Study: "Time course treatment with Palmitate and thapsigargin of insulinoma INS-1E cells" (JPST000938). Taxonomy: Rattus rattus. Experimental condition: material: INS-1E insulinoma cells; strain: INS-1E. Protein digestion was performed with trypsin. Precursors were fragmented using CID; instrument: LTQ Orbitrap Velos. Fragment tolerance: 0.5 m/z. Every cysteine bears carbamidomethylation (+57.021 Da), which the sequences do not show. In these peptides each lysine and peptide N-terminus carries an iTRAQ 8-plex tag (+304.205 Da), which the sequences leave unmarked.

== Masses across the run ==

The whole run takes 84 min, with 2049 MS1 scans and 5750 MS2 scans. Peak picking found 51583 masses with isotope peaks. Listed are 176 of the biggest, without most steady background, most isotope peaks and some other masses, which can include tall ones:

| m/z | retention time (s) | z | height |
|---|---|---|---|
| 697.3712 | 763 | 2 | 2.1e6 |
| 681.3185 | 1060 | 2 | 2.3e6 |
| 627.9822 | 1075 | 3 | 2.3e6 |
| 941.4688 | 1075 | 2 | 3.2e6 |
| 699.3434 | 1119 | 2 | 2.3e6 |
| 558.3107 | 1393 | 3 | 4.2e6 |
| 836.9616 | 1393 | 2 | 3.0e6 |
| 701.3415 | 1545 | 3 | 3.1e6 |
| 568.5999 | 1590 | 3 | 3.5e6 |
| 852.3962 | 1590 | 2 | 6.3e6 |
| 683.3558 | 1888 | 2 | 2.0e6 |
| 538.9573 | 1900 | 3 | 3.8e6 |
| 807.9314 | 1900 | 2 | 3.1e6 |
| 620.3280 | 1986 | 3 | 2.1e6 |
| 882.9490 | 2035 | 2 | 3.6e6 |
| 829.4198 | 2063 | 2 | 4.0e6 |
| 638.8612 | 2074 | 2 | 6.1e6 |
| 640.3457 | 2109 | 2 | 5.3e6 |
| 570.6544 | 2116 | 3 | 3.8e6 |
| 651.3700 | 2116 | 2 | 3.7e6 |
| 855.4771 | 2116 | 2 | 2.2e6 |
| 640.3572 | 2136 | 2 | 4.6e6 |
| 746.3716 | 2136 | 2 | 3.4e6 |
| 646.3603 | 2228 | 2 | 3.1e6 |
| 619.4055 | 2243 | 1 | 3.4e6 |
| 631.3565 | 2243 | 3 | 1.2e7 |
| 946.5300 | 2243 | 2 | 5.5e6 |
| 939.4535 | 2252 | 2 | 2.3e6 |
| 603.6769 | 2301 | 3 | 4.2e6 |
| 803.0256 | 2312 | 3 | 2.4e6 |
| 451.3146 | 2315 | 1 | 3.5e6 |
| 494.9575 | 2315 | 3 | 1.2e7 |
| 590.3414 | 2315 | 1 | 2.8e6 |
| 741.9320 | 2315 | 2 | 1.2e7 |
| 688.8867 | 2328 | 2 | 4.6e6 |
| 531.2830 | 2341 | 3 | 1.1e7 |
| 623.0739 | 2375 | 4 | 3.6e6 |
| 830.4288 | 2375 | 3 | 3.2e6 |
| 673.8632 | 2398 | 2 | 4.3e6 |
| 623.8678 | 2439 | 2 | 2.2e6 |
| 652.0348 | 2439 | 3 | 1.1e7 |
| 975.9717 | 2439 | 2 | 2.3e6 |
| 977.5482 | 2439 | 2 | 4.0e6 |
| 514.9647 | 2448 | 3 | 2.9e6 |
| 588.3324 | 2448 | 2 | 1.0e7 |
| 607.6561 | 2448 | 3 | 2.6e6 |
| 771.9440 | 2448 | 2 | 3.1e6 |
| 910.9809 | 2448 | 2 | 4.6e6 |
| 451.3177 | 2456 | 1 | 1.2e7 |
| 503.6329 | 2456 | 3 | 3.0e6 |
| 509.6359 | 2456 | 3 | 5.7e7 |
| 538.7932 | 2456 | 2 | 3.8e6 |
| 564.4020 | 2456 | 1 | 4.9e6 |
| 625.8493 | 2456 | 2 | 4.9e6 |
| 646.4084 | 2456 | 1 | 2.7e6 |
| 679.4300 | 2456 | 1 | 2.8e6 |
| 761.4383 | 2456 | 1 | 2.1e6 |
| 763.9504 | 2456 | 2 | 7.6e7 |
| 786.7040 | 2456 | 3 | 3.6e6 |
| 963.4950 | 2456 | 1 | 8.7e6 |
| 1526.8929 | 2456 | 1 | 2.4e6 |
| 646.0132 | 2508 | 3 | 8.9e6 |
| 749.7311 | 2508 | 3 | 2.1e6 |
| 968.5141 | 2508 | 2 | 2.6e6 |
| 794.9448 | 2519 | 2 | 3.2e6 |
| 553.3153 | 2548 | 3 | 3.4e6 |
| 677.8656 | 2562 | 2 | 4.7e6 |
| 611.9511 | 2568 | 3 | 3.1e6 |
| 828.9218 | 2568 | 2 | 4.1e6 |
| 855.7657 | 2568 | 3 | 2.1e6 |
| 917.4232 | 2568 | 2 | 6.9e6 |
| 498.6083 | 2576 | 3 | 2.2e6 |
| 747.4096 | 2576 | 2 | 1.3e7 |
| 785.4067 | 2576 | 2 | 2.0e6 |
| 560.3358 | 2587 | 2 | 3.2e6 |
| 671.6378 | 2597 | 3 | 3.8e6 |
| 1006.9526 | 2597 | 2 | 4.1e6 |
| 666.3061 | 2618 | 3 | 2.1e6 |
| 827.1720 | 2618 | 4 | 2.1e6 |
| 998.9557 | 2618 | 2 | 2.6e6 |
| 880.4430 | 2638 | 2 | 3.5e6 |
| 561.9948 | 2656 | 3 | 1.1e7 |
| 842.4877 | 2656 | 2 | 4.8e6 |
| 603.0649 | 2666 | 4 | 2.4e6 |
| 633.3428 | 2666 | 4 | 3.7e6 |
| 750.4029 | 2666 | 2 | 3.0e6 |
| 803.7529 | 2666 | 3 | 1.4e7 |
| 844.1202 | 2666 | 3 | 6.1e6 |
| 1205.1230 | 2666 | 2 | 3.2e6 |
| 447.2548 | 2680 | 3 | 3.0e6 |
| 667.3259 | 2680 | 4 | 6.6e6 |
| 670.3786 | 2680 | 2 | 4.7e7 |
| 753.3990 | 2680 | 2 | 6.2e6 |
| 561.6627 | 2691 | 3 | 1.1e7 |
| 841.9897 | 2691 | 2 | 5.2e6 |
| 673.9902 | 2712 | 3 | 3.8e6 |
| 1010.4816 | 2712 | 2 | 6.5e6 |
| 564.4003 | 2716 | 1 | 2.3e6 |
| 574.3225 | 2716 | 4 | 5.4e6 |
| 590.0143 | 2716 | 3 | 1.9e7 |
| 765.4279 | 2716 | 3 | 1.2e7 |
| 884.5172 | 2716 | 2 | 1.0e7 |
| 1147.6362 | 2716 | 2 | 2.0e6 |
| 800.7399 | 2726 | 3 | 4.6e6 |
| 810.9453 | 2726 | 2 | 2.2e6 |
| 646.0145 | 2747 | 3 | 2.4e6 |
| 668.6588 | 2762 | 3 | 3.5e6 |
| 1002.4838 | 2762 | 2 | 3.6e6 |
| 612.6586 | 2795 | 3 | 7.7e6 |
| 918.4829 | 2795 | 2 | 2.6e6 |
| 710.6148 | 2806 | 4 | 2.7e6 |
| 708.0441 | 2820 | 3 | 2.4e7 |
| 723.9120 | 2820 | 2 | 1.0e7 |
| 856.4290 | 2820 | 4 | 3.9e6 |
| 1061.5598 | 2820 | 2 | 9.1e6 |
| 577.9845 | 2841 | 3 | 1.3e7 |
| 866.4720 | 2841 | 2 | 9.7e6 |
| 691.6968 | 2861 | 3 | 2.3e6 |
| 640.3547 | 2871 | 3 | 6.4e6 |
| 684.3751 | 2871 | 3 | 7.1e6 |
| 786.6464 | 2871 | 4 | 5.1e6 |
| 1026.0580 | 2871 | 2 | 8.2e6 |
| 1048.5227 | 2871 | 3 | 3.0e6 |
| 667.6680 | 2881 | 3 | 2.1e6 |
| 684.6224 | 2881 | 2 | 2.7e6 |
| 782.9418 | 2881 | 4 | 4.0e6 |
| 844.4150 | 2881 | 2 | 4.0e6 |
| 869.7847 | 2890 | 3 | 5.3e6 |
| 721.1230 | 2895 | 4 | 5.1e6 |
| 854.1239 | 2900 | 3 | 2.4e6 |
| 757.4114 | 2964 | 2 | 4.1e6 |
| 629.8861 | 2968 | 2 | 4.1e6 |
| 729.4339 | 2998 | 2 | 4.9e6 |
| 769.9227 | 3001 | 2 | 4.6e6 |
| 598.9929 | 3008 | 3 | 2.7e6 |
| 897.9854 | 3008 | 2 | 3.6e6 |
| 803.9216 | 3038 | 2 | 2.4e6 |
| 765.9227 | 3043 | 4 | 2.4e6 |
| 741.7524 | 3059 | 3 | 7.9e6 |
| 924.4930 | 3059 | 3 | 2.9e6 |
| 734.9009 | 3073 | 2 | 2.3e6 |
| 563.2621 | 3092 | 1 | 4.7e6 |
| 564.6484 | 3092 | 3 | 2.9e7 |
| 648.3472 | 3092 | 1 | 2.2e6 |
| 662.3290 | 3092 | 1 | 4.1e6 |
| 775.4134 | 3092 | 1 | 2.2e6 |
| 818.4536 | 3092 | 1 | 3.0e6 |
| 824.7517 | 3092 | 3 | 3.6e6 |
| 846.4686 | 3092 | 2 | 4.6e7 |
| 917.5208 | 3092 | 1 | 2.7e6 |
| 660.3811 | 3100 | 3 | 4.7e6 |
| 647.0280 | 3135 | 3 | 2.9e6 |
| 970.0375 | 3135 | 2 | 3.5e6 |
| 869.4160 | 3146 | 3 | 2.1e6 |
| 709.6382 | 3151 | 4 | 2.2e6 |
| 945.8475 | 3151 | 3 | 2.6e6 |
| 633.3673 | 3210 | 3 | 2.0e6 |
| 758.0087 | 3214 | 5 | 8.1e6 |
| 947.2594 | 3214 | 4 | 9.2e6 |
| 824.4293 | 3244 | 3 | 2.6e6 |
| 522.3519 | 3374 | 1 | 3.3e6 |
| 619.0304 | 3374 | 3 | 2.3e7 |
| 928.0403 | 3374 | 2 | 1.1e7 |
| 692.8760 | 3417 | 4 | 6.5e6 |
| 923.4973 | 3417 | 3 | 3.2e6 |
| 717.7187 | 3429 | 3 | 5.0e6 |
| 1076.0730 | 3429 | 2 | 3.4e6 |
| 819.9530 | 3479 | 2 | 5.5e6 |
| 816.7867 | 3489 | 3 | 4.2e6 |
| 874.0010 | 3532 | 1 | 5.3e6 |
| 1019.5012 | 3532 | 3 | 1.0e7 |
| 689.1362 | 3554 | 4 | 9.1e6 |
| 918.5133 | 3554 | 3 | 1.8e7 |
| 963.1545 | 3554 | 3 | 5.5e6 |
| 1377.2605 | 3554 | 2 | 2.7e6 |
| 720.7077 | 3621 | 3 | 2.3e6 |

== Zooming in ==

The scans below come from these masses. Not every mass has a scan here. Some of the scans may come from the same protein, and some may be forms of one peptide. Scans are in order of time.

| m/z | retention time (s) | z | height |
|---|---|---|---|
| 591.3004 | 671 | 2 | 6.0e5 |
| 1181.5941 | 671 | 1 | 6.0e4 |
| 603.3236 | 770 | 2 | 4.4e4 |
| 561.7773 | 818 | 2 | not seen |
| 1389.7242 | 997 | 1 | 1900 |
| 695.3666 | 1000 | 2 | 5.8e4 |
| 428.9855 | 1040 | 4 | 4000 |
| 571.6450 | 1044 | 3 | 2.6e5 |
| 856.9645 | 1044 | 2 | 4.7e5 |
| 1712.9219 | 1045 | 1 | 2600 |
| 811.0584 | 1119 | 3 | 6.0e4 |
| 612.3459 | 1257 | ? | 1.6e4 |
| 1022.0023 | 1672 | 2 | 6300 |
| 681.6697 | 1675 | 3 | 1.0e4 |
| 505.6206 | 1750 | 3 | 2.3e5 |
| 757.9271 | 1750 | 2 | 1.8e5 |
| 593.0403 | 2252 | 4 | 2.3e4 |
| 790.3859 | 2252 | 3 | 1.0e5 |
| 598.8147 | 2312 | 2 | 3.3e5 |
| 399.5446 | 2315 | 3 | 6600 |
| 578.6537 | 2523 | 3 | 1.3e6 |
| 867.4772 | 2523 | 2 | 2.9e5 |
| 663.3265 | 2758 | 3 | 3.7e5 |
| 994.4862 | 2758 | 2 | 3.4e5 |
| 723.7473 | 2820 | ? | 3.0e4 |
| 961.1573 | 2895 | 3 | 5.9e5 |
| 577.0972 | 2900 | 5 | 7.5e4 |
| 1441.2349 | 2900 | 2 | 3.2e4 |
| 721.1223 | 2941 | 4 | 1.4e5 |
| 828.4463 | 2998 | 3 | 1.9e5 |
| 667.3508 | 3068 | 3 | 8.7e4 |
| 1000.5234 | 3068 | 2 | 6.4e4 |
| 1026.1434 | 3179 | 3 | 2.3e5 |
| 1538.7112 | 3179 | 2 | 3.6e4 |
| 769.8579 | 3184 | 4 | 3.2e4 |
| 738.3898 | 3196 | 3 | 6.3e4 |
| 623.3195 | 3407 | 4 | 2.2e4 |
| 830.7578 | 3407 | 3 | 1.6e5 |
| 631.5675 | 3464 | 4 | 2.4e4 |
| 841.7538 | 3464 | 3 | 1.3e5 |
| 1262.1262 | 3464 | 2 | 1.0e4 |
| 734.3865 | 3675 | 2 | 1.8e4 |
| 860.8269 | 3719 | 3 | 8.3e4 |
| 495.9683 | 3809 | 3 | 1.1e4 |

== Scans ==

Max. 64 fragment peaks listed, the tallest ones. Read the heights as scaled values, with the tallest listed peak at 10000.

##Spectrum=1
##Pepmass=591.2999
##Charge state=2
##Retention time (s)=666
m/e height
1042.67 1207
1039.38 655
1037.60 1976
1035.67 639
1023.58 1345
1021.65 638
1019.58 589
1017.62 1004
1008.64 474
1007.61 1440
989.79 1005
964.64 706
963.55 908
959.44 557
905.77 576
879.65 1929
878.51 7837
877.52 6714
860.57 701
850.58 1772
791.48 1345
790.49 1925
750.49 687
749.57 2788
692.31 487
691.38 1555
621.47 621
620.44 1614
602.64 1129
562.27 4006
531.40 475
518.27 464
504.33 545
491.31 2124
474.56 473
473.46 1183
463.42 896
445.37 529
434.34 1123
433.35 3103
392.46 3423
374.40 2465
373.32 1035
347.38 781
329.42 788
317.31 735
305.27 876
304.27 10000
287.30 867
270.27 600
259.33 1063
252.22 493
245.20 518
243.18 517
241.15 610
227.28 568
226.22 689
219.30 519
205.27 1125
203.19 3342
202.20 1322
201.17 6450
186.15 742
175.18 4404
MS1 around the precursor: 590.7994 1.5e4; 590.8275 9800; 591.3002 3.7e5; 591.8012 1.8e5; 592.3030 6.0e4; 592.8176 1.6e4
Marked peaks:
175.18 → y1
304.27 → y2
433.35 → y3
562.27 → y4
691.38 → y5
790.49 → y6
392.46 → b1
491.31 → b2
620.44 → b3
749.57 → b4
878.51 → b5
1007.61 → b6
287.30 → y2-NH3
473.46 → b2-H2O
860.57 → b5-H2O
463.42 → a2
850.58 → a5
434.34 → y3 isotope
474.56 → b2-H2O isotope
621.47 → b3 isotope
692.31 → y5 isotope
750.49 → b4 isotope
879.65 → b5 isotope
1008.64 → b6 isotope
Best hit: SVEEEER
Confidence in the match: 99%
Next best: none in contention
Protein: Ribosome-binding protein 1 (Rrbp1, F1M853, Rattus norvegicus)

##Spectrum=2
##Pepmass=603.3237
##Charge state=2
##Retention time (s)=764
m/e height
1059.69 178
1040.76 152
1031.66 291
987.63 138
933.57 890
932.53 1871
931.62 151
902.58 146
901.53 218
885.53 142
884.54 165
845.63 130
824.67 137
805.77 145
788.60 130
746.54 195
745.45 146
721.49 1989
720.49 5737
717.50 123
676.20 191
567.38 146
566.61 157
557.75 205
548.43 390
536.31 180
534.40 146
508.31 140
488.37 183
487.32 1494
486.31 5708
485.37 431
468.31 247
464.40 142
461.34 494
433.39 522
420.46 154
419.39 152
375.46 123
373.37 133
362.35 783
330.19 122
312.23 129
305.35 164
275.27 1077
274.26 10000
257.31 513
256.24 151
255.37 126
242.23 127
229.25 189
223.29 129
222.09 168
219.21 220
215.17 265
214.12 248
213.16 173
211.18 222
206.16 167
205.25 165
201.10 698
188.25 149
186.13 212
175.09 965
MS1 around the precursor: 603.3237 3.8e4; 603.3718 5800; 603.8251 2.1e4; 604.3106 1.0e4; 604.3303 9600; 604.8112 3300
Marked peaks:
175.09 → y1
274.26 → y2
486.31 → y4
362.35 → b1
461.34 → b2
548.43 → b3
720.49 → b5
932.53 → b7
1031.66 → b8
257.31 → y2-NH3
468.31 → y4-H2O
433.39 → a2
487.32 → y4 isotope
721.49 → b5 isotope
933.57 → b7 isotope
Best hit: GVSGDPDVR
Confidence in the match: 99%
Next best: none in contention
Protein: Marker of proliferation Ki-67 (Mki67, D4A0Y6, Rattus norvegicus)

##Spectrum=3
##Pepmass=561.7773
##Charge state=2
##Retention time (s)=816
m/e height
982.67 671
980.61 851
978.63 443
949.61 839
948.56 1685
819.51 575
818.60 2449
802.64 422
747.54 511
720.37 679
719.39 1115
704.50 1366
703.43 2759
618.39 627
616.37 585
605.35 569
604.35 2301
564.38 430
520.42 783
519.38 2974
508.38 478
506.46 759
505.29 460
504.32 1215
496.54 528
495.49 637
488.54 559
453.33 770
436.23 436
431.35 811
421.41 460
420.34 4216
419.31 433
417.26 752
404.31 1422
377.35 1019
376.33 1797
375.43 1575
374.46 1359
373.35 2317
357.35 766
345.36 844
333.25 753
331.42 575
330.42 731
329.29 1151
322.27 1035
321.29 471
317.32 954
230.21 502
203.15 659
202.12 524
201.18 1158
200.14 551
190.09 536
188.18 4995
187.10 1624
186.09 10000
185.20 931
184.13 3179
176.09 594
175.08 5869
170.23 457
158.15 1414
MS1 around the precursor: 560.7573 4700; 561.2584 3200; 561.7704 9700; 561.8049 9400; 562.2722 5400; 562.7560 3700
Marked peaks: no ion series assigned
Best hit: unidentified

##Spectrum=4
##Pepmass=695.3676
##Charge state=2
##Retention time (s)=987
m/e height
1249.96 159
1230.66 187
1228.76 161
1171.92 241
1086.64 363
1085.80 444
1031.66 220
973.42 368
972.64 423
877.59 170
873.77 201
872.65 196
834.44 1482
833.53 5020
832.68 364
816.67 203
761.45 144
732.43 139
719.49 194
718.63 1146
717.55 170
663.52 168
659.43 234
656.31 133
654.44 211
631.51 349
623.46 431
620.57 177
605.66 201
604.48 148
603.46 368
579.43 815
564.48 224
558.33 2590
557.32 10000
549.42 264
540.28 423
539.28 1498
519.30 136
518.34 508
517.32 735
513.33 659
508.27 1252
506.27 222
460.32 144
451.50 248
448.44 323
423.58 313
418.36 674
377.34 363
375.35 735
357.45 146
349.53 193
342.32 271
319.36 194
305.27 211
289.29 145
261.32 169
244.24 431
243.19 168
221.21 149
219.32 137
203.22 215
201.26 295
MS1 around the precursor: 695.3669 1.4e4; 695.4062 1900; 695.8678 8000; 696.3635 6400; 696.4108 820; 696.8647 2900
Marked peaks:
460.32 → y4
557.32 → y5
972.64 → y9
418.36 → b1
603.46 → b3
718.63 → b4
833.53 → b5
1031.66 → b7
244.24 → y2-H2O
342.32 → y3-NH3
539.28 → y5-H2O
654.44 → y6-H2O
558.33 → y5 isotope
604.48 → b3 isotope
719.49 → b4 isotope
834.44 → b5 isotope
Best hit: LGQDDPTPSR
Confidence in the match: 99%
Next best: none in contention
Protein: Ribonuclease 3 (Drosha, E9PTR3, Rattus norvegicus)

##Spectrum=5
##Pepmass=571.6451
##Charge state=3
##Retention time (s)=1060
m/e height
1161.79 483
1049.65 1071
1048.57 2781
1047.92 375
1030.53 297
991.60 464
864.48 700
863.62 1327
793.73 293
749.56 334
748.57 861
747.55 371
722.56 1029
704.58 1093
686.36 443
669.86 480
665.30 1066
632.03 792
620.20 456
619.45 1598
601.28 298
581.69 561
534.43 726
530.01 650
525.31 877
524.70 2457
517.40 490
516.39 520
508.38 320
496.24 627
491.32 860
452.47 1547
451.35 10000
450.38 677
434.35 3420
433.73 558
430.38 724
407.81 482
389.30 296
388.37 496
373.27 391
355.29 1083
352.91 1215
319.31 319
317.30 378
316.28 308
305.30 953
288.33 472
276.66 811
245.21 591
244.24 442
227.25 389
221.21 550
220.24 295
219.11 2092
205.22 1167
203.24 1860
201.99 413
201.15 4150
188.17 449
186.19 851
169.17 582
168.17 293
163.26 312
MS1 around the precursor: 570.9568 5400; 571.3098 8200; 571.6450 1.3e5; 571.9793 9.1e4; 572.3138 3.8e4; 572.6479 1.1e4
Marked peaks:
451.35 → y1
276.66 → y2 2+
722.56 → y4
434.35 → b1
491.32 → b2
619.45 → b3
748.57 → b4
863.62 → b5
991.60 → b6
1048.57 → b7
524.70 → b7 2+
1161.79 → b8
534.43 → y2-H2O
704.58 → y4-H2O
1030.53 → b7-H2O
452.47 → y1 isotope
749.56 → b4 isotope
864.48 → b5 isotope
1049.65 → b7 isotope
Best hit: EGQEDQGLTK
Confidence in the match: 99%
Next best: none in contention
Protein: Polypyrimidine tract-binding protein 1 (Ptbp1, Q00438, Rattus norvegicus) (or a close relative)

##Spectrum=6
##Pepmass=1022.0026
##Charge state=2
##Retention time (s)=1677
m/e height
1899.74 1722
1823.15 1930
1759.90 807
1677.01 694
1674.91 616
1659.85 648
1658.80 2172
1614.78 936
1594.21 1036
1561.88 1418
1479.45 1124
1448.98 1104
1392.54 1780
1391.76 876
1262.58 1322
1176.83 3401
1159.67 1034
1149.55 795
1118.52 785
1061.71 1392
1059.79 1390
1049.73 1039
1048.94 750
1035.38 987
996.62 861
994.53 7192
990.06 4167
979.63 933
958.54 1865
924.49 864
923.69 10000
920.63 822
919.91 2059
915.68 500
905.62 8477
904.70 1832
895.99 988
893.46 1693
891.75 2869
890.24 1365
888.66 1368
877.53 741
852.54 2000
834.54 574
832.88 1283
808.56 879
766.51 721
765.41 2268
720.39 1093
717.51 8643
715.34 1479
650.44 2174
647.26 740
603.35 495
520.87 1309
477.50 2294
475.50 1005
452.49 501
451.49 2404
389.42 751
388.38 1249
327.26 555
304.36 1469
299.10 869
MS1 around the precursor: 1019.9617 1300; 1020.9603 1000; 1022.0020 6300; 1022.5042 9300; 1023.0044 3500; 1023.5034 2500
Marked peaks:
717.51 → y7
832.88 → y8
919.91 → y9
1048.94 → y10
1176.83 → y11
1391.76 → y13
451.49 → y9-H2O 2+
1159.67 → y11-NH3
Best hit: M(ox)AENTQESDSVIATAR
Confidence in the match: 90%
Next best: none in contention
Protein: Protein FAM13B (Fam13b, A0A8I5ZRM9, Rattus norvegicus)

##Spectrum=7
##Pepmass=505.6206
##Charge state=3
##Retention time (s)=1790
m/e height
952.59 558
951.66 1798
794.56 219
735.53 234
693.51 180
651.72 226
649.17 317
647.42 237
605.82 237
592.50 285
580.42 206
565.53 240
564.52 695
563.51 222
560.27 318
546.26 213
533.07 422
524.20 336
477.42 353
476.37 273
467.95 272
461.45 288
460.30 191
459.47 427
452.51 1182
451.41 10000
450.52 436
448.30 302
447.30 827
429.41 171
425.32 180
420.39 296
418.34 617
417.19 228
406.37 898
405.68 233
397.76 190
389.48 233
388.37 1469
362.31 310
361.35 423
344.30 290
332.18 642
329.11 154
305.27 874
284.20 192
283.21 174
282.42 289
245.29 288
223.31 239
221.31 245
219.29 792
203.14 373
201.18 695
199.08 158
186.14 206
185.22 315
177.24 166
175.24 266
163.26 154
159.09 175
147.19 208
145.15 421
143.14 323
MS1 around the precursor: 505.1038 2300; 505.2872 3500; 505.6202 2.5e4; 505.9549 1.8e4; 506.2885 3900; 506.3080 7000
Marked peaks:
451.41 → y1
794.56 → y4
406.37 → b1
592.50 → b3
951.66 → b6
477.42 → a2
452.51 → y1 isotope
952.59 → b6 isotope
Best hit: TVSEDDLK
Confidence in the match: 98%
Next best: none in contention
Protein: Myosin light chain kinase, smooth muscle (Mylk, D3ZFU9, Rattus norvegicus)

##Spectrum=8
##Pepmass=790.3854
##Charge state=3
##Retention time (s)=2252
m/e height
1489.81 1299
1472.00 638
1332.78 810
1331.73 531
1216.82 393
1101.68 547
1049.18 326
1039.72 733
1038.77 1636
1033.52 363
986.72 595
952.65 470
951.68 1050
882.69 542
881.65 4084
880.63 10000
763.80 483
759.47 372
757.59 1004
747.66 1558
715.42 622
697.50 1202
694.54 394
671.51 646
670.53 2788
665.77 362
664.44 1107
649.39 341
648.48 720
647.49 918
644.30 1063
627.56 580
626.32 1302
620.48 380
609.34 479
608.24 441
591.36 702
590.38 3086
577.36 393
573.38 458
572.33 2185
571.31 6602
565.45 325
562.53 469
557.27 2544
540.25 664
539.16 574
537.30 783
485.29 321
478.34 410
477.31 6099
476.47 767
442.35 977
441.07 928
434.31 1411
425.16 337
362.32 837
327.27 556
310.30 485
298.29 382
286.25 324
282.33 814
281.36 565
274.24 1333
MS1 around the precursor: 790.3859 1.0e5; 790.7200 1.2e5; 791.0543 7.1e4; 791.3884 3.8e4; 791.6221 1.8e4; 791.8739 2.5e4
Marked peaks:
274.24 → y2
434.31 → y3
571.31 → y4
286.25 → y4 2+
670.53 → y5
880.63 → y7
441.07 → y7 2+
951.68 → y8
476.47 → y8 2+
1038.77 → y9
577.36 → y10 2+
362.32 → b1
477.31 → b2
590.38 → b3
647.49 → b4
986.72 → b7
1101.68 → b8
1216.82 → b9
1331.73 → b10
1489.81 → b12
757.59 → b5-H2O
562.53 → a3
478.34 → b2 isotope
572.33 → y4 isotope
591.36 → b3 isotope
671.51 → y5 isotope
881.65 → y7 isotope
952.65 → y8 isotope
Best hit: GDIGQPNDDDSAPLVHCVR
Confidence in the match: 99%
Next best: none in contention
Protein: Huntingtin (Htt, P51111, Rattus norvegicus)

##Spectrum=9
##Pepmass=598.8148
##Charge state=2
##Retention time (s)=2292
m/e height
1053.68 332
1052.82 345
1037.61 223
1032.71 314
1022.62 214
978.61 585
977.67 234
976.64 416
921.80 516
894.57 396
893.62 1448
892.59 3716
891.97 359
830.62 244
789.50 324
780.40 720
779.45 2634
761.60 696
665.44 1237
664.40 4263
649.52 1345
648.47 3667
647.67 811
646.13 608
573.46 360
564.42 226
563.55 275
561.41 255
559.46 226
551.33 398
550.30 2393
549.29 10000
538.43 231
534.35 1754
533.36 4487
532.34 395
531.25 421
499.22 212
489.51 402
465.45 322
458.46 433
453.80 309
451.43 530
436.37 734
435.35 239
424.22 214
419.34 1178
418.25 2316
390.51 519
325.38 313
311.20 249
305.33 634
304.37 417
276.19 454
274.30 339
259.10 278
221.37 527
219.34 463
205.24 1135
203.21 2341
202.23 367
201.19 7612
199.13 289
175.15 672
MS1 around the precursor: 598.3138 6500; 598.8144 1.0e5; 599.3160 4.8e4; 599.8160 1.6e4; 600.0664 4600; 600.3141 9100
Marked peaks:
175.15 → y1
276.19 → y2
436.37 → y3
549.29 → y4
664.40 → y5
779.45 → y6
533.36 → b2
648.47 → b3
761.60 → b4
1022.62 → b6
418.25 → b1 or y3-H2O
534.35 → b2 isotope
550.30 → y4 isotope
649.52 → b3 isotope
665.44 → y5 isotope
780.40 → y6 isotope
Best hit: LDDLCTR
Confidence in the match: 99%
Next best: none in contention
Protein: Ankyrin repeat domain-containing protein 54 (Ankrd54, Q566C8, Rattus norvegicus)

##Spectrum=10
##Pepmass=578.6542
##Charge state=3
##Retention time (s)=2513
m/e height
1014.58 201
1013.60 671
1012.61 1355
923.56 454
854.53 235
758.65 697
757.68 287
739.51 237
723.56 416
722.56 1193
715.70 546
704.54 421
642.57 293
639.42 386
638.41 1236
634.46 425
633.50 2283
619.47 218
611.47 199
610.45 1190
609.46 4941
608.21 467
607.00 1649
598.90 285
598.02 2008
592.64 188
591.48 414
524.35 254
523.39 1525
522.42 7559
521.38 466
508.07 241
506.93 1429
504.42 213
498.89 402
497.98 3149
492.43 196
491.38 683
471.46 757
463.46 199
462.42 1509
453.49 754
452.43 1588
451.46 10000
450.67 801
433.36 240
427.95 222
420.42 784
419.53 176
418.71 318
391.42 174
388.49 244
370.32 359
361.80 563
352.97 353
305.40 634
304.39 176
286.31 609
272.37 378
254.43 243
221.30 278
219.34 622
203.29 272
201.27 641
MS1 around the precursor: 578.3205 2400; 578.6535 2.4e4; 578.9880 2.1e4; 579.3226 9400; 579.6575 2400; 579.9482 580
Marked peaks:
451.46 → y1
522.42 → y2
609.46 → y3
722.56 → y4
420.42 → b1
491.38 → b2
638.41 → b3
739.51 → b4
854.53 → b5
427.95 → b5 2+
471.46 → b6 2+
1012.61 → b7
506.93 → b7 2+
607.00 → b9 2+
642.57 → b10 2+
433.36 → y1-H2O
504.42 → y2-H2O
591.48 → y3-H2O
704.54 → y4-H2O
923.56 → b6-H2O
462.42 → b6-H2O 2+
497.98 → b7-H2O 2+
598.02 → b9-H2O 2+
633.50 → b10-H2O 2+
452.43 → y1 isotope
492.43 → b2 isotope
523.39 → y2 isotope
592.64 → y3-H2O isotope
639.42 → b3 isotope
723.56 → y4 isotope
1013.60 → b7 isotope
Best hit: DAFTDSALSAK
Confidence in the match: 99%
Next best: none in contention
Protein: Ataxin 2 (Atxn2, A0A8I5ZRB2, Rattus norvegicus)

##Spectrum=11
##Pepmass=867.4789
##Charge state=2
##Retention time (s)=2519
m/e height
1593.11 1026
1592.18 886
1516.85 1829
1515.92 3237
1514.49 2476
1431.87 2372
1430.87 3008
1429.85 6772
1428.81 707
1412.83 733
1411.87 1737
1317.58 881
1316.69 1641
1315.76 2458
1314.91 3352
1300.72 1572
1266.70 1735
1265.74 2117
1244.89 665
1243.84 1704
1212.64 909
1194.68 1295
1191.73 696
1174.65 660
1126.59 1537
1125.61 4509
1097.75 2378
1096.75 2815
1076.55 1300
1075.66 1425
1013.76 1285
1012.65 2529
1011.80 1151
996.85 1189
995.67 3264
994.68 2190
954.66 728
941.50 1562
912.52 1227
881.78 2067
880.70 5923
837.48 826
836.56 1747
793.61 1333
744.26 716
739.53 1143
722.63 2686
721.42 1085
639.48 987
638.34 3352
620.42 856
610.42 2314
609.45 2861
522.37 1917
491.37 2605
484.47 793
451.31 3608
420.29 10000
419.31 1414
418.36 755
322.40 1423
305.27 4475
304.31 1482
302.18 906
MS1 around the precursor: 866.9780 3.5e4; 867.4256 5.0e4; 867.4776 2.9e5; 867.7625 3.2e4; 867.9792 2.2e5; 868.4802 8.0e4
Same neutral mass as scan 10, in a different charge state and at about the same time. Recurring here: scan 10's b2, b3, b4, b7, y1, y2, y3 and y4.
Marked peaks:
451.31 → y1
522.37 → y2
609.45 → y3
722.63 → y4
793.61 → y5
880.70 → y6
995.67 → y7
1096.75 → y8
1243.84 → y9
1314.91 → y10
420.29 → b1
491.37 → b2
638.34 → b3
739.53 → b4
941.50 → b6
1012.65 → b7
1125.61 → b8
1212.64 → b9
620.42 → b3-H2O
721.42 → b4-H2O
836.56 → b5-H2O
994.68 → b7-H2O
1194.68 → b9-H2O
1265.74 → b10-H2O
639.48 → b3 isotope
837.48 → b5-H2O isotope
881.78 → y6 isotope
996.85 → y7 isotope
1013.76 → b7 isotope
1097.75 → y8 isotope
1126.59 → b8 isotope
1244.89 → y9 isotope
1266.70 → b10-H2O isotope
1315.76 → y10 isotope
Best hit: DAFTDSALSAK
Confidence in the match: 99%
Next best: none in contention
Protein: Ataxin 2 (Atxn2, A0A8I5ZRB2, Rattus norvegicus)

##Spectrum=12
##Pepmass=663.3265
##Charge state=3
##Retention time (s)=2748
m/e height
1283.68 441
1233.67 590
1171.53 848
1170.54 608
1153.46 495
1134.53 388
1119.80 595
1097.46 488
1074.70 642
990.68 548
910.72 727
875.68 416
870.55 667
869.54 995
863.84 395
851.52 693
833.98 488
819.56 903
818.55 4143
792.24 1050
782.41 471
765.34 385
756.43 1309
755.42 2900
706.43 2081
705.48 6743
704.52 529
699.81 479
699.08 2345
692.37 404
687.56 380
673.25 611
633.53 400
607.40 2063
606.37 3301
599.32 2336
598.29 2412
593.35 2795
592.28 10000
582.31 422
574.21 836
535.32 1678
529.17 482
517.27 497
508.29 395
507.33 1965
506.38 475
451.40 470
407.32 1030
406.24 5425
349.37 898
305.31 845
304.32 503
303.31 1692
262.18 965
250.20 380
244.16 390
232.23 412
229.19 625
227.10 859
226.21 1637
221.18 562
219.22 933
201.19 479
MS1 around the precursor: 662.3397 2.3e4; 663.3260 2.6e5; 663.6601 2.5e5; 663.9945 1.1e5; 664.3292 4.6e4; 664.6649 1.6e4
Marked peaks:
262.18 → y2
349.37 → y3
406.24 → y4
535.32 → y5
592.28 → y6
755.42 → y7
869.54 → y8
1170.54 → y11
1283.68 → y12
507.33 → b1
606.37 → b2
705.48 → b3
818.55 → b4
875.68 → b5
990.68 → b6
1233.67 → b8
699.08 → b9 2+
792.24 → b11 2+
244.16 → y2-H2O
517.27 → y5-H2O
574.21 → y6-H2O
1153.46 → y11-NH3
407.32 → y4 isotope
508.29 → b1 isotope
593.35 → y6 isotope
706.43 → b3 isotope
756.43 → y7 isotope
819.56 → b4 isotope
870.55 → y8 isotope
Best hit: W(ox)VVIGDENYGEGSSR
Confidence in the match: 90%
Next best: none in contention
Protein: Aconitate hydratase, mitochondrial (Aco2, Q9ER34, Rattus norvegicus)

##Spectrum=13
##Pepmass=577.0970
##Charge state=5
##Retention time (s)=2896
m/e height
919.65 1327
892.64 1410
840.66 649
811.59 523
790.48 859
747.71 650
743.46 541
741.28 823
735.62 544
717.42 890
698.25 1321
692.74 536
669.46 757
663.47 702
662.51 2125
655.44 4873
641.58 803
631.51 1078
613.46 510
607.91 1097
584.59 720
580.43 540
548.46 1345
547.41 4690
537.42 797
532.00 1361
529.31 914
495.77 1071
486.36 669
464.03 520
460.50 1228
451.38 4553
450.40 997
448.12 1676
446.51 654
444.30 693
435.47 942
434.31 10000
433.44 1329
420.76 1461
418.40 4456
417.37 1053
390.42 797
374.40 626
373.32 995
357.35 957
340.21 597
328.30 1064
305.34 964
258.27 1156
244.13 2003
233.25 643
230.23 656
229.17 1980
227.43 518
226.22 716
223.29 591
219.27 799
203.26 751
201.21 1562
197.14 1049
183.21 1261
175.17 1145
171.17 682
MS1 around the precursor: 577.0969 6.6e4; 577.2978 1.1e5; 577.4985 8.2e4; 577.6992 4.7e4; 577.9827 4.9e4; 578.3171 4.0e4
Marked peaks:
175.17 → y1
417.37 → y3
669.46 → y5
747.71 → y12 2+
607.91 → y15 3+
655.44 → y17 3+
698.25 → y18 3+
434.31 → b1
547.41 → b2
662.51 → b3
790.48 → b4
919.65 → b5
529.31 → b2-H2O
435.47 → b1 isotope
548.46 → b2 isotope
663.47 → b3 isotope
Best hit: EIDQEAAVEVSQLRDPQHDLER
Confidence in the match: 99%
Next best: none in contention
Protein: Cytochrome b-c1 complex subunit Rieske, mitochondrial (Uqcrfs1, P20788, Rattus norvegicus)

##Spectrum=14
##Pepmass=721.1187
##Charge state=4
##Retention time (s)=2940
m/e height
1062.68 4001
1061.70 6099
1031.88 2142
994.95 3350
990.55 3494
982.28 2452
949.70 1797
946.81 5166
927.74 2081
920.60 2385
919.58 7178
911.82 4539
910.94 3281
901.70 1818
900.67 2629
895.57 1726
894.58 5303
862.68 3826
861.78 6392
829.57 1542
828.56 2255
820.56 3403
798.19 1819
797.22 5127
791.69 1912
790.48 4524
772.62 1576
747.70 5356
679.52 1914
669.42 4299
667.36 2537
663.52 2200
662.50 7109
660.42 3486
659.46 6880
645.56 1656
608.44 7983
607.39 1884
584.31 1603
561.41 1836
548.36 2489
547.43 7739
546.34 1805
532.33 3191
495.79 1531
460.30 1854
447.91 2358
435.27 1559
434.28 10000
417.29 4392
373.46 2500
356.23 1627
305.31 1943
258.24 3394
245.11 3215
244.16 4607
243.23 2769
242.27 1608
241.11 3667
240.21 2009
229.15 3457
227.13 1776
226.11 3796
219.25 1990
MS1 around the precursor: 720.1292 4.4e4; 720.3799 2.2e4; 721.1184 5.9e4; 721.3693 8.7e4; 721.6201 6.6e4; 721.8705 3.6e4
Same neutral mass as scan 13, in a different charge state. Shared peaks include that scan's b1, b2, b3, b4, b5, y3, y5 and y12 2+.
Marked peaks:
417.29 → y3
532.33 → y4
669.42 → y5
894.58 → y7
447.91 → y7 2+
747.70 → y12 2+
797.22 → y13 2+
861.78 → y14 2+
910.94 → y15 2+
946.81 → y16 2+
982.28 → y17 2+
434.28 → b1
547.43 → b2
662.50 → b3
790.48 → b4
919.58 → b5
990.55 → b6
1061.70 → b7
994.95 → b15 2+
435.27 → b1 isotope
548.36 → b2 isotope
663.52 → b3 isotope
895.57 → y7 isotope
920.60 → b5 isotope
1062.68 → b7 isotope
Best hit: EIDQEAAVEVSQLRDPQHDLER
Confidence in the match: 99%
Next best: none in contention
Protein: Cytochrome b-c1 complex subunit Rieske, mitochondrial (Uqcrfs1, P20788, Rattus norvegicus)

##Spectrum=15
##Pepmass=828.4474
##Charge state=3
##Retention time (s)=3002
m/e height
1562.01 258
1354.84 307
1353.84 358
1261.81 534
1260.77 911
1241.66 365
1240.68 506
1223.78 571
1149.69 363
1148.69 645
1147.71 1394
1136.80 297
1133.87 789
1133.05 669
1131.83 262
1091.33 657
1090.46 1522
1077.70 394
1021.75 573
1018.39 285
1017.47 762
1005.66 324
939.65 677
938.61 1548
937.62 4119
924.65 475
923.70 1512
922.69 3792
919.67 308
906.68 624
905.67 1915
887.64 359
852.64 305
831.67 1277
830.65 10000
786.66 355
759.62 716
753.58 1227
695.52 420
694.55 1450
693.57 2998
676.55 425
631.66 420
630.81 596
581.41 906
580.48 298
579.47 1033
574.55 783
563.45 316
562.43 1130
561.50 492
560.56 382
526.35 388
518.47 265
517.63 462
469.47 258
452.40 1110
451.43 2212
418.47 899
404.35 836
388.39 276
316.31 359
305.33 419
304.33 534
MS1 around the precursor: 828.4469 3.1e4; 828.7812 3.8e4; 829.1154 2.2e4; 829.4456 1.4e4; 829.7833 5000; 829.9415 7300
Marked peaks:
451.43 → y1
579.47 → y2
693.57 → y3
922.69 → y5
1021.75 → y6
1136.80 → y7
1223.78 → y8
830.65 → y12 2+
581.41 → b2
937.62 → b5
1147.71 → b7
1260.77 → b8
1562.01 → b11
561.50 → y2-H2O
562.43 → y2-NH3
905.67 → y5-NH3
919.67 → b5-H2O
580.48 → y2 isotope
906.68 → y5-NH3 isotope
923.70 → y5 isotope
938.61 → b5 isotope
1148.69 → b7 isotope
1261.81 → b8 isotope
Best hit: M(ox)ELENPILSDVTQNQK
Confidence in the match: 99%
Next best: none in contention
Protein: Protein tyrosine phosphatase, receptor type N2 (Ptprn2, A0A8I6AHT8, Rattus norvegicus)

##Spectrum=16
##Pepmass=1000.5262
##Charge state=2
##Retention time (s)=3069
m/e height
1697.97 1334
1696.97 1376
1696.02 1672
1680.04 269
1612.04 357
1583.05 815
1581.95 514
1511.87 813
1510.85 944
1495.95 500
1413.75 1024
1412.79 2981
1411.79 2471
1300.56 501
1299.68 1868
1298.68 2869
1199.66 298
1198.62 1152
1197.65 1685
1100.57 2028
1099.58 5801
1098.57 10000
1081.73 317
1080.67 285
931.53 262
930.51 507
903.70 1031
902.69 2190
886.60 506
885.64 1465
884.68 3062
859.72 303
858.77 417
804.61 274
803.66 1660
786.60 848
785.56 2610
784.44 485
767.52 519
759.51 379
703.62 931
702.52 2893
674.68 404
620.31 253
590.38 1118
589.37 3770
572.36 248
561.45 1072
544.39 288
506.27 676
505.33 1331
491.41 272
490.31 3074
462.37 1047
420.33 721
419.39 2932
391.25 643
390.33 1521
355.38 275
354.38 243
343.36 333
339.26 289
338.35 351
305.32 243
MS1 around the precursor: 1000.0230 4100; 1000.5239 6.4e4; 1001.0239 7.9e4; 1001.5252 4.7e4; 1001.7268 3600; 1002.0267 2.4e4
Marked peaks:
390.33 → y3
505.33 → y4
620.31 → y5
767.52 → y6
930.51 → y7
1098.57 → y9
1197.65 → y10
1298.68 → y11
1411.79 → y12
1510.85 → y13
1581.95 → y14
419.39 → b1
490.31 → b2
589.37 → b3
702.52 → b4
803.66 → b5
902.69 → b6
1495.95 → b11
1697.97 → b13
1080.67 → y9-H2O
572.36 → b3-NH3
785.56 → b5-H2O
884.68 → b6-H2O
1680.04 → b13-H2O
462.37 → a2
561.45 → a3
674.68 → a4
420.33 → b1 isotope
491.41 → b2 isotope
590.38 → b3 isotope
703.62 → b4 isotope
804.61 → b5 isotope
903.70 → b6 isotope
931.53 → y7 isotope
1099.58 → y9 isotope
1198.62 → y10 isotope
1299.68 → y11 isotope
1511.87 → y13 isotope
Best hit: NAVITVPAYFN(deam)DSQR
Confidence in the match: 98%
Next best: none in contention
Protein: Stress-70 protein, mitochondrial (Hspa9, P48721, Rattus norvegicus) (or a close relative)

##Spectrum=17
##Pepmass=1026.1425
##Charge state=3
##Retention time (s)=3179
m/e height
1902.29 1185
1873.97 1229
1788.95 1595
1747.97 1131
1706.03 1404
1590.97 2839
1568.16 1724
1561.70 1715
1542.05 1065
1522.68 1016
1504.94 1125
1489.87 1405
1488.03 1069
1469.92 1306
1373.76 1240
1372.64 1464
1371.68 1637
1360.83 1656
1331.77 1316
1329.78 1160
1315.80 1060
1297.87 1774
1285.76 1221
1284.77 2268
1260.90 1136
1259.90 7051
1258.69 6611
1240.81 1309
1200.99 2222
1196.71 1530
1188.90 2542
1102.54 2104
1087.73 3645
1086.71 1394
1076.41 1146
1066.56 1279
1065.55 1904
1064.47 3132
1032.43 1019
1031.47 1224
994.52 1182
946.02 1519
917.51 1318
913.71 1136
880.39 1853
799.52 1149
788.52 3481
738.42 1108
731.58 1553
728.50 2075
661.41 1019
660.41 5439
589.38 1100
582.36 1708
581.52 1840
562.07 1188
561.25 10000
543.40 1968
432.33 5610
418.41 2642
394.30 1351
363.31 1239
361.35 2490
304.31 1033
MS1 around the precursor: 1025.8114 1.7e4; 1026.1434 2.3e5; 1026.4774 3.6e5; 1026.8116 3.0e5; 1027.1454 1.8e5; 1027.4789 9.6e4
Marked peaks:
304.31 → y2
361.35 → y3
432.33 → y4
561.25 → y5
660.41 → y6
731.58 → y7
788.52 → y8
917.51 → y9
1064.47 → y10
1284.77 → y12
1371.68 → y13
418.41 → b1
581.52 → b2
728.50 → b3
799.52 → b4
1086.71 → b7
1488.03 → b11
1706.03 → b12
543.40 → y5-H2O
1240.81 → b9-H2O
1469.92 → b11-H2O
1331.77 → a10
1258.69 → b9 or b20 2+
562.07 → y5 isotope
661.41 → y6 isotope
1065.55 → y10 isotope
1285.76 → y12 isotope
1372.64 → y13 isotope
Best hit: IYFAGTETATQW(diox)SGYM(ox)EGAVEAGER
Confidence in the match: 85%
Next best: another sequence or form (15%)
Protein: Amine oxidase [flavin-containing] A (Maoa, P21396, Rattus norvegicus)

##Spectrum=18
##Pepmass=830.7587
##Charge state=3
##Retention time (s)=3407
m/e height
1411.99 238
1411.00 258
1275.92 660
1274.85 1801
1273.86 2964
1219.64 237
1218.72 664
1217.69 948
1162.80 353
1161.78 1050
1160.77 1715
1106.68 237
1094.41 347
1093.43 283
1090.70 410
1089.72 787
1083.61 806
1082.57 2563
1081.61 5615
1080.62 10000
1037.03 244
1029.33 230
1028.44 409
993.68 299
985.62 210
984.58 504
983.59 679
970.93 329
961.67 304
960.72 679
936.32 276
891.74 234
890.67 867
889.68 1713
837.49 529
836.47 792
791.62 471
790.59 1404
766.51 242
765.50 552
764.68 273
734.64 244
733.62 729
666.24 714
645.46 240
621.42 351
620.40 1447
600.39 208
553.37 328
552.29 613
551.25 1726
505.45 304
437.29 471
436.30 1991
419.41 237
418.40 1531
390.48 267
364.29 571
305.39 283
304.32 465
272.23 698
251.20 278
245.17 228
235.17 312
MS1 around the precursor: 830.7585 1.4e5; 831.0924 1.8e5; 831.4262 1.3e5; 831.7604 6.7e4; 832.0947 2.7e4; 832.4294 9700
Marked peaks:
436.30 → y3
551.25 → y4
765.50 → y6
836.47 → y7
983.59 → y8
1080.62 → y9
1217.69 → y10
936.32 → y17 2+
993.68 → y18 2+
1037.03 → y19 2+
418.40 → b1
505.45 → b2
620.40 → b3
733.62 → b4
790.59 → b5
889.68 → b6
960.72 → b7
1089.72 → b8
1160.77 → b9
1273.86 → b10
1411.00 → b11
600.39 → y10-H2O 2+
390.48 → a1
419.41 → b1 isotope
437.29 → y3 isotope
552.29 → y4 isotope
621.42 → b3 isotope
734.64 → b4 isotope
766.51 → y6 isotope
791.62 → b5 isotope
837.49 → y7 isotope
890.67 → b6 isotope
1081.61 → y9 isotope
1090.70 → b8 isotope
1161.78 → b9 isotope
1218.72 → y10 isotope
1274.85 → b10 isotope
1411.99 → b11 isotope
Best hit: ISDLGVAEALHPFAVDDTCR
Confidence in the match: 99%
Next best: none in contention
Protein: Serine/threonine-protein kinase STK11 (Stk11, D4AE59, Rattus norvegicus)

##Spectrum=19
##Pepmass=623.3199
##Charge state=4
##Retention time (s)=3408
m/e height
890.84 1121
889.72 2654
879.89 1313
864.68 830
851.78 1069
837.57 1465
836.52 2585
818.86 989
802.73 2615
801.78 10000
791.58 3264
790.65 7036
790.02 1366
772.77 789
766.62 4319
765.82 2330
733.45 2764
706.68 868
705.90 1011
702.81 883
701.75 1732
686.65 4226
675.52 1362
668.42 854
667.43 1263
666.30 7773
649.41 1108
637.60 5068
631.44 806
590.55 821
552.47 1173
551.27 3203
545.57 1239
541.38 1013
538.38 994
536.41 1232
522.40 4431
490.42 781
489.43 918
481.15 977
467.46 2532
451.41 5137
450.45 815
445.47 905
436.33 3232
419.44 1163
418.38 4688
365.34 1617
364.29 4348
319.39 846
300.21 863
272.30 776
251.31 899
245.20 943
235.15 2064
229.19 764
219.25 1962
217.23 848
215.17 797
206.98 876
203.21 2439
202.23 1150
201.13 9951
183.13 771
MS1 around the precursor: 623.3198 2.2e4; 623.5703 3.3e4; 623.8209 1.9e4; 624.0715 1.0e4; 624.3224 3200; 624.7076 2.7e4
Same neutral mass as scan 18, at another charge and at about the same time. Recurring here: that scan's b1, b4, b5, b6, y3, y4 and y7.
Marked peaks:
436.33 → y3
551.27 → y4
666.30 → y5
836.52 → y7
701.75 → y12 2+
801.78 → y14 2+
879.89 → y16 2+
418.38 → b1
733.45 → b4
790.65 → b5
889.72 → b6
637.60 → b10 2+
419.44 → b1 isotope
552.47 → y4 isotope
667.43 → y5 isotope
791.58 → b5 isotope
837.57 → y7 isotope
890.84 → b6 isotope
Best hit: ISDLGVAEALHPFAVDDTCR
Confidence in the match: 99%
Next best: none in contention
Protein: Serine/threonine-protein kinase STK11 (Stk11, D4AE59, Rattus norvegicus)

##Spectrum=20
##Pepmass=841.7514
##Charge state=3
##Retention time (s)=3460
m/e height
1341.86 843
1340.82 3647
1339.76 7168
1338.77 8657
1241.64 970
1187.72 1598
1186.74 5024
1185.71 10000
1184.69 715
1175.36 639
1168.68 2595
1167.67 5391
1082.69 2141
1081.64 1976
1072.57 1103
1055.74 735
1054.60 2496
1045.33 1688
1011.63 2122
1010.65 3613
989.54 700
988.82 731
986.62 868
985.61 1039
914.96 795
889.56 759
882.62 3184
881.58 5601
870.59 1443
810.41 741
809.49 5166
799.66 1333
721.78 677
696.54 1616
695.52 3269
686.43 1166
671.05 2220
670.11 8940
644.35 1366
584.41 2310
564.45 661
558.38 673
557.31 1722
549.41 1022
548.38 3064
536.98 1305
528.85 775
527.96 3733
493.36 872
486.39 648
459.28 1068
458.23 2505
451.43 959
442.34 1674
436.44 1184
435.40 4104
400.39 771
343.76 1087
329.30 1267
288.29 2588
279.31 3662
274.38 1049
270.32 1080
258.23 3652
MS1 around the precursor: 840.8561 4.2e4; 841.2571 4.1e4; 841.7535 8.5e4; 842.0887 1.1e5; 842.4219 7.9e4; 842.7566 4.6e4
Marked peaks:
288.29 → y2
435.40 → y3
548.38 → y4
695.52 → y5
881.58 → y7
1010.65 → y8
1081.64 → y9
1241.64 → y10
1338.77 → y11
670.11 → y11 2+
442.34 → b1
557.31 → b2
279.31 → b2 2+
686.43 → b3
343.76 → b3 2+
799.66 → b4
400.39 → b4 2+
870.59 → b5
985.61 → b6
493.36 → b6 2+
1072.57 → b7
536.98 → b7 2+
1185.71 → b8
721.78 → b10 2+
914.96 → b14 2+
988.82 → b15 2+
1045.33 → b16 2+
1175.36 → b18 2+
270.32 → y2-H2O
1054.60 → b7-H2O
1167.67 → b8-H2O
436.44 → y3 isotope
549.41 → y4 isotope
558.38 → b2 isotope
696.54 → y5 isotope
882.62 → y7 isotope
1011.63 → y8 isotope
1055.74 → b7-H2O isotope
1168.68 → b8-H2O isotope
1186.74 → b8 isotope
1339.76 → y11 isotope
Best hit: HDELADSLPCAEGEFIFLR
Confidence in the match: 99%
Next best: none in contention
Protein: 5'-3' exoribonuclease (Xrn2, A6K799, Rattus norvegicus)

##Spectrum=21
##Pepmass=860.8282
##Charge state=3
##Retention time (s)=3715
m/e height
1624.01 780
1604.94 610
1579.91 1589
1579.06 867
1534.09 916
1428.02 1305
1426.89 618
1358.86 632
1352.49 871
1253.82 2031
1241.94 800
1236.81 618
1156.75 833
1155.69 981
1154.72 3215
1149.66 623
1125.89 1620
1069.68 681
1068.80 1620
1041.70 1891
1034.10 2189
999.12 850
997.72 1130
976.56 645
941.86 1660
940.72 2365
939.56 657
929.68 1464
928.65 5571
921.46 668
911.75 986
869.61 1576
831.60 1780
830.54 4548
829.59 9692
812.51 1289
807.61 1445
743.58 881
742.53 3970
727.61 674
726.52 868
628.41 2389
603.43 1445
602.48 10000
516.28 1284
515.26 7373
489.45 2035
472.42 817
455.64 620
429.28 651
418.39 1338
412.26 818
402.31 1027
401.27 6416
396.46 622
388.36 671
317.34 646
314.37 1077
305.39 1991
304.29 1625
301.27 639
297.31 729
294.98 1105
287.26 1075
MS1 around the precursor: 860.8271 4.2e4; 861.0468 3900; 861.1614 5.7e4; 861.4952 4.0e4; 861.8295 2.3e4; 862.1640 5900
Marked peaks:
304.29 → y2
401.27 → y3
515.26 → y4
628.41 → y5
742.53 → y6
829.59 → y7
928.65 → y8
1041.70 → y9
1154.72 → y10
1253.82 → y11
418.39 → b1
489.45 → b2
602.48 → b3
869.61 → b6
940.72 → b7
997.72 → b8
1068.80 → b9
1125.89 → b10
1426.89 → b13
1034.10 → b19 2+
287.26 → y2-NH3
1236.81 → y11-NH3
1624.01 → y16-NH3
472.42 → b2-NH3
402.31 → y3 isotope
516.28 → y4 isotope
603.43 → b3 isotope
743.58 → y6 isotope
830.54 → y7 isotope
929.68 → y8 isotope
1069.68 → b9 isotope
1155.69 → y10 isotope
Best hit: IAIPGLAGAGN(deam)SVLLVSNLNPER
Confidence in the match: 60%
Next best: IAIPGLAGAGNSVLLVSNLNPER picked at isotope +1 (35%)
Deamidation and a 13C precursor both add about 1 Da.
Protein: Polypyrimidine tract-binding protein 1 (Ptbp1, Q00438, Rattus norvegicus)

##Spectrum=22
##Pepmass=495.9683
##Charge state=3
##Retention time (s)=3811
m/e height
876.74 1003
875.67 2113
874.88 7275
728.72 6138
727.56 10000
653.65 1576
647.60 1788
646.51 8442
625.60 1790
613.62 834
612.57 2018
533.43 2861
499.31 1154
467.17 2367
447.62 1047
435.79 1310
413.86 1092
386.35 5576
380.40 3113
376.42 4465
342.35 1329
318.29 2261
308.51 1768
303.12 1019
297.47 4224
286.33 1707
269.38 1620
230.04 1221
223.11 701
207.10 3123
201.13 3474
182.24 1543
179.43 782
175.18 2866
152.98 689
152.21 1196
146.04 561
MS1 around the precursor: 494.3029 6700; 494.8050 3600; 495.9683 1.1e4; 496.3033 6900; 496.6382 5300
Marked peaks: no ion series assigned
Best hit: unassigned

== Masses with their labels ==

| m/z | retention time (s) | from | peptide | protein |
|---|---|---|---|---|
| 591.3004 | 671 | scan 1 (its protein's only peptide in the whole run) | SVEEEER | Rrbp1 (rests on one peptide) |
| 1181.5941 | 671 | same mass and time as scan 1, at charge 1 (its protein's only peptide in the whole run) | SVEEEER | Rrbp1 (rests on one peptide) |
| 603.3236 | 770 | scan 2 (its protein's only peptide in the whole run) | GVSGDPDVR | Mki67 (rests on one peptide) |
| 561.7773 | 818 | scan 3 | no label | - |
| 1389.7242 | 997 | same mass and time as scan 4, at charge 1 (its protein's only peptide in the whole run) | LGQDDPTPSR | Drosha (rests on one peptide) |
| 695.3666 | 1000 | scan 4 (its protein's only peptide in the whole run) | LGQDDPTPSR | Drosha (rests on one peptide) |
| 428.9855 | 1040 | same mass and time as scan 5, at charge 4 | EGQEDQGLTK | Ptbp1 (or a close relative) |
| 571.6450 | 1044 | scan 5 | EGQEDQGLTK | Ptbp1 (or a close relative) |
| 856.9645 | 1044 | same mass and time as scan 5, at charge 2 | EGQEDQGLTK | Ptbp1 (or a close relative) |
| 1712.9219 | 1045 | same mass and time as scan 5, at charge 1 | EGQEDQGLTK | Ptbp1 (or a close relative) |
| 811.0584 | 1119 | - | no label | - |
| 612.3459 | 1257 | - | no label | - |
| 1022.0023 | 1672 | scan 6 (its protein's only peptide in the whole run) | M(ox)AENTQESDSVIATAR | Fam13b (rests on one peptide) |
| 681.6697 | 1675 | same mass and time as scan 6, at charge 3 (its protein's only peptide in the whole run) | M(ox)AENTQESDSVIATAR | Fam13b (rests on one peptide) |
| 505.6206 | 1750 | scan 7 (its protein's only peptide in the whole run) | TVSEDDLK | Mylk (rests on one peptide) |
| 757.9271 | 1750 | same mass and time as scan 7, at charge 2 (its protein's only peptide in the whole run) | TVSEDDLK | Mylk (rests on one peptide) |
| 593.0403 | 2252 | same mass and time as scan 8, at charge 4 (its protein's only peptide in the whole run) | GDIGQPNDDDSAPLVHCVR | Htt (rests on one peptide) |
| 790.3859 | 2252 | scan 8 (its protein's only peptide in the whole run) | GDIGQPNDDDSAPLVHCVR | Htt (rests on one peptide) |
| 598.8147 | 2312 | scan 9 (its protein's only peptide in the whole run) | LDDLCTR | Ankrd54 (rests on one peptide) |
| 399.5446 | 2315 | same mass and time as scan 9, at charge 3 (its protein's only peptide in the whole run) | LDDLCTR | Ankrd54 (rests on one peptide) |
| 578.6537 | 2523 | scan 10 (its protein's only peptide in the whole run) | DAFTDSALSAK | Atxn2 (rests on one peptide) |
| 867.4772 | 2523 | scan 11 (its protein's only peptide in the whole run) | DAFTDSALSAK | Atxn2 (rests on one peptide) |
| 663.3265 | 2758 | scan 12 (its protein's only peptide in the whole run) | W(ox)VVIGDENYGEGSSR | Aco2 (rests on one peptide) |
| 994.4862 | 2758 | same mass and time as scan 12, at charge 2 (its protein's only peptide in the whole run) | W(ox)VVIGDENYGEGSSR | Aco2 (rests on one peptide) |
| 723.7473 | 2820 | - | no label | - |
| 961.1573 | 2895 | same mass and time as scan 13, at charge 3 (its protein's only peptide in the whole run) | EIDQEAAVEVSQLRDPQHDLER | Uqcrfs1 (rests on one peptide) |
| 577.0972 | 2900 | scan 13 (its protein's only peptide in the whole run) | EIDQEAAVEVSQLRDPQHDLER | Uqcrfs1 (rests on one peptide) |
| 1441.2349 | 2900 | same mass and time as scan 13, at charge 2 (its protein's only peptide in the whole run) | EIDQEAAVEVSQLRDPQHDLER | Uqcrfs1 (rests on one peptide) |
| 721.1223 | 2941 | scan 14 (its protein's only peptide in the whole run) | EIDQEAAVEVSQLRDPQHDLER | Uqcrfs1 (rests on one peptide) |
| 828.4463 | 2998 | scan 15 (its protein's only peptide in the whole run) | M(ox)ELENPILSDVTQNQK | Ptprn2 (rests on one peptide) |
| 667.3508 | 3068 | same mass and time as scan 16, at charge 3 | NAVITVPAYFN(deam)DSQR | Hspa9 (or a close relative) |
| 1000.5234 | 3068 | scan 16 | NAVITVPAYFN(deam)DSQR | Hspa9 (or a close relative) |
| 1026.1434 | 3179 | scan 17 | IYFAGTETATQW(diox)SGYM(ox)EGAVEAGER | Maoa |
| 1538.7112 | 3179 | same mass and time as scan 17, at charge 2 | IYFAGTETATQW(diox)SGYM(ox)EGAVEAGER | Maoa |
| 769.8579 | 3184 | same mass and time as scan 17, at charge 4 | IYFAGTETATQW(diox)SGYM(ox)EGAVEAGER | Maoa |
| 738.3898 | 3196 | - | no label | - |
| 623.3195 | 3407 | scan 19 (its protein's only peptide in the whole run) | ISDLGVAEALHPFAVDDTCR | Stk11 (rests on one peptide) |
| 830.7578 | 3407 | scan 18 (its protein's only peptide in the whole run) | ISDLGVAEALHPFAVDDTCR | Stk11 (rests on one peptide) |
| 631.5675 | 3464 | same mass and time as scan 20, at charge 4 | HDELADSLPCAEGEFIFLR | Xrn2 |
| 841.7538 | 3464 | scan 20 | HDELADSLPCAEGEFIFLR | Xrn2 |
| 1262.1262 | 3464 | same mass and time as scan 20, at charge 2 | HDELADSLPCAEGEFIFLR | Xrn2 |
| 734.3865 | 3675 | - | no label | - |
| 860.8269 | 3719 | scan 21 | IAIPGLAGAGN(deam)SVLLVSNLNPER (uncertain) | Ptbp1 |
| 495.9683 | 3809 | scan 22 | no label | - |

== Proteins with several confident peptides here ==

- Scans 5 and 21: 2 peptides of Polypyrimidine tract-binding protein 1 (Ptbp1, Q00438, Rattus norvegicus). These scans cover residues 351-373 and 444-453 of its 556 residues. 1 of the peptides could also come from a close relative.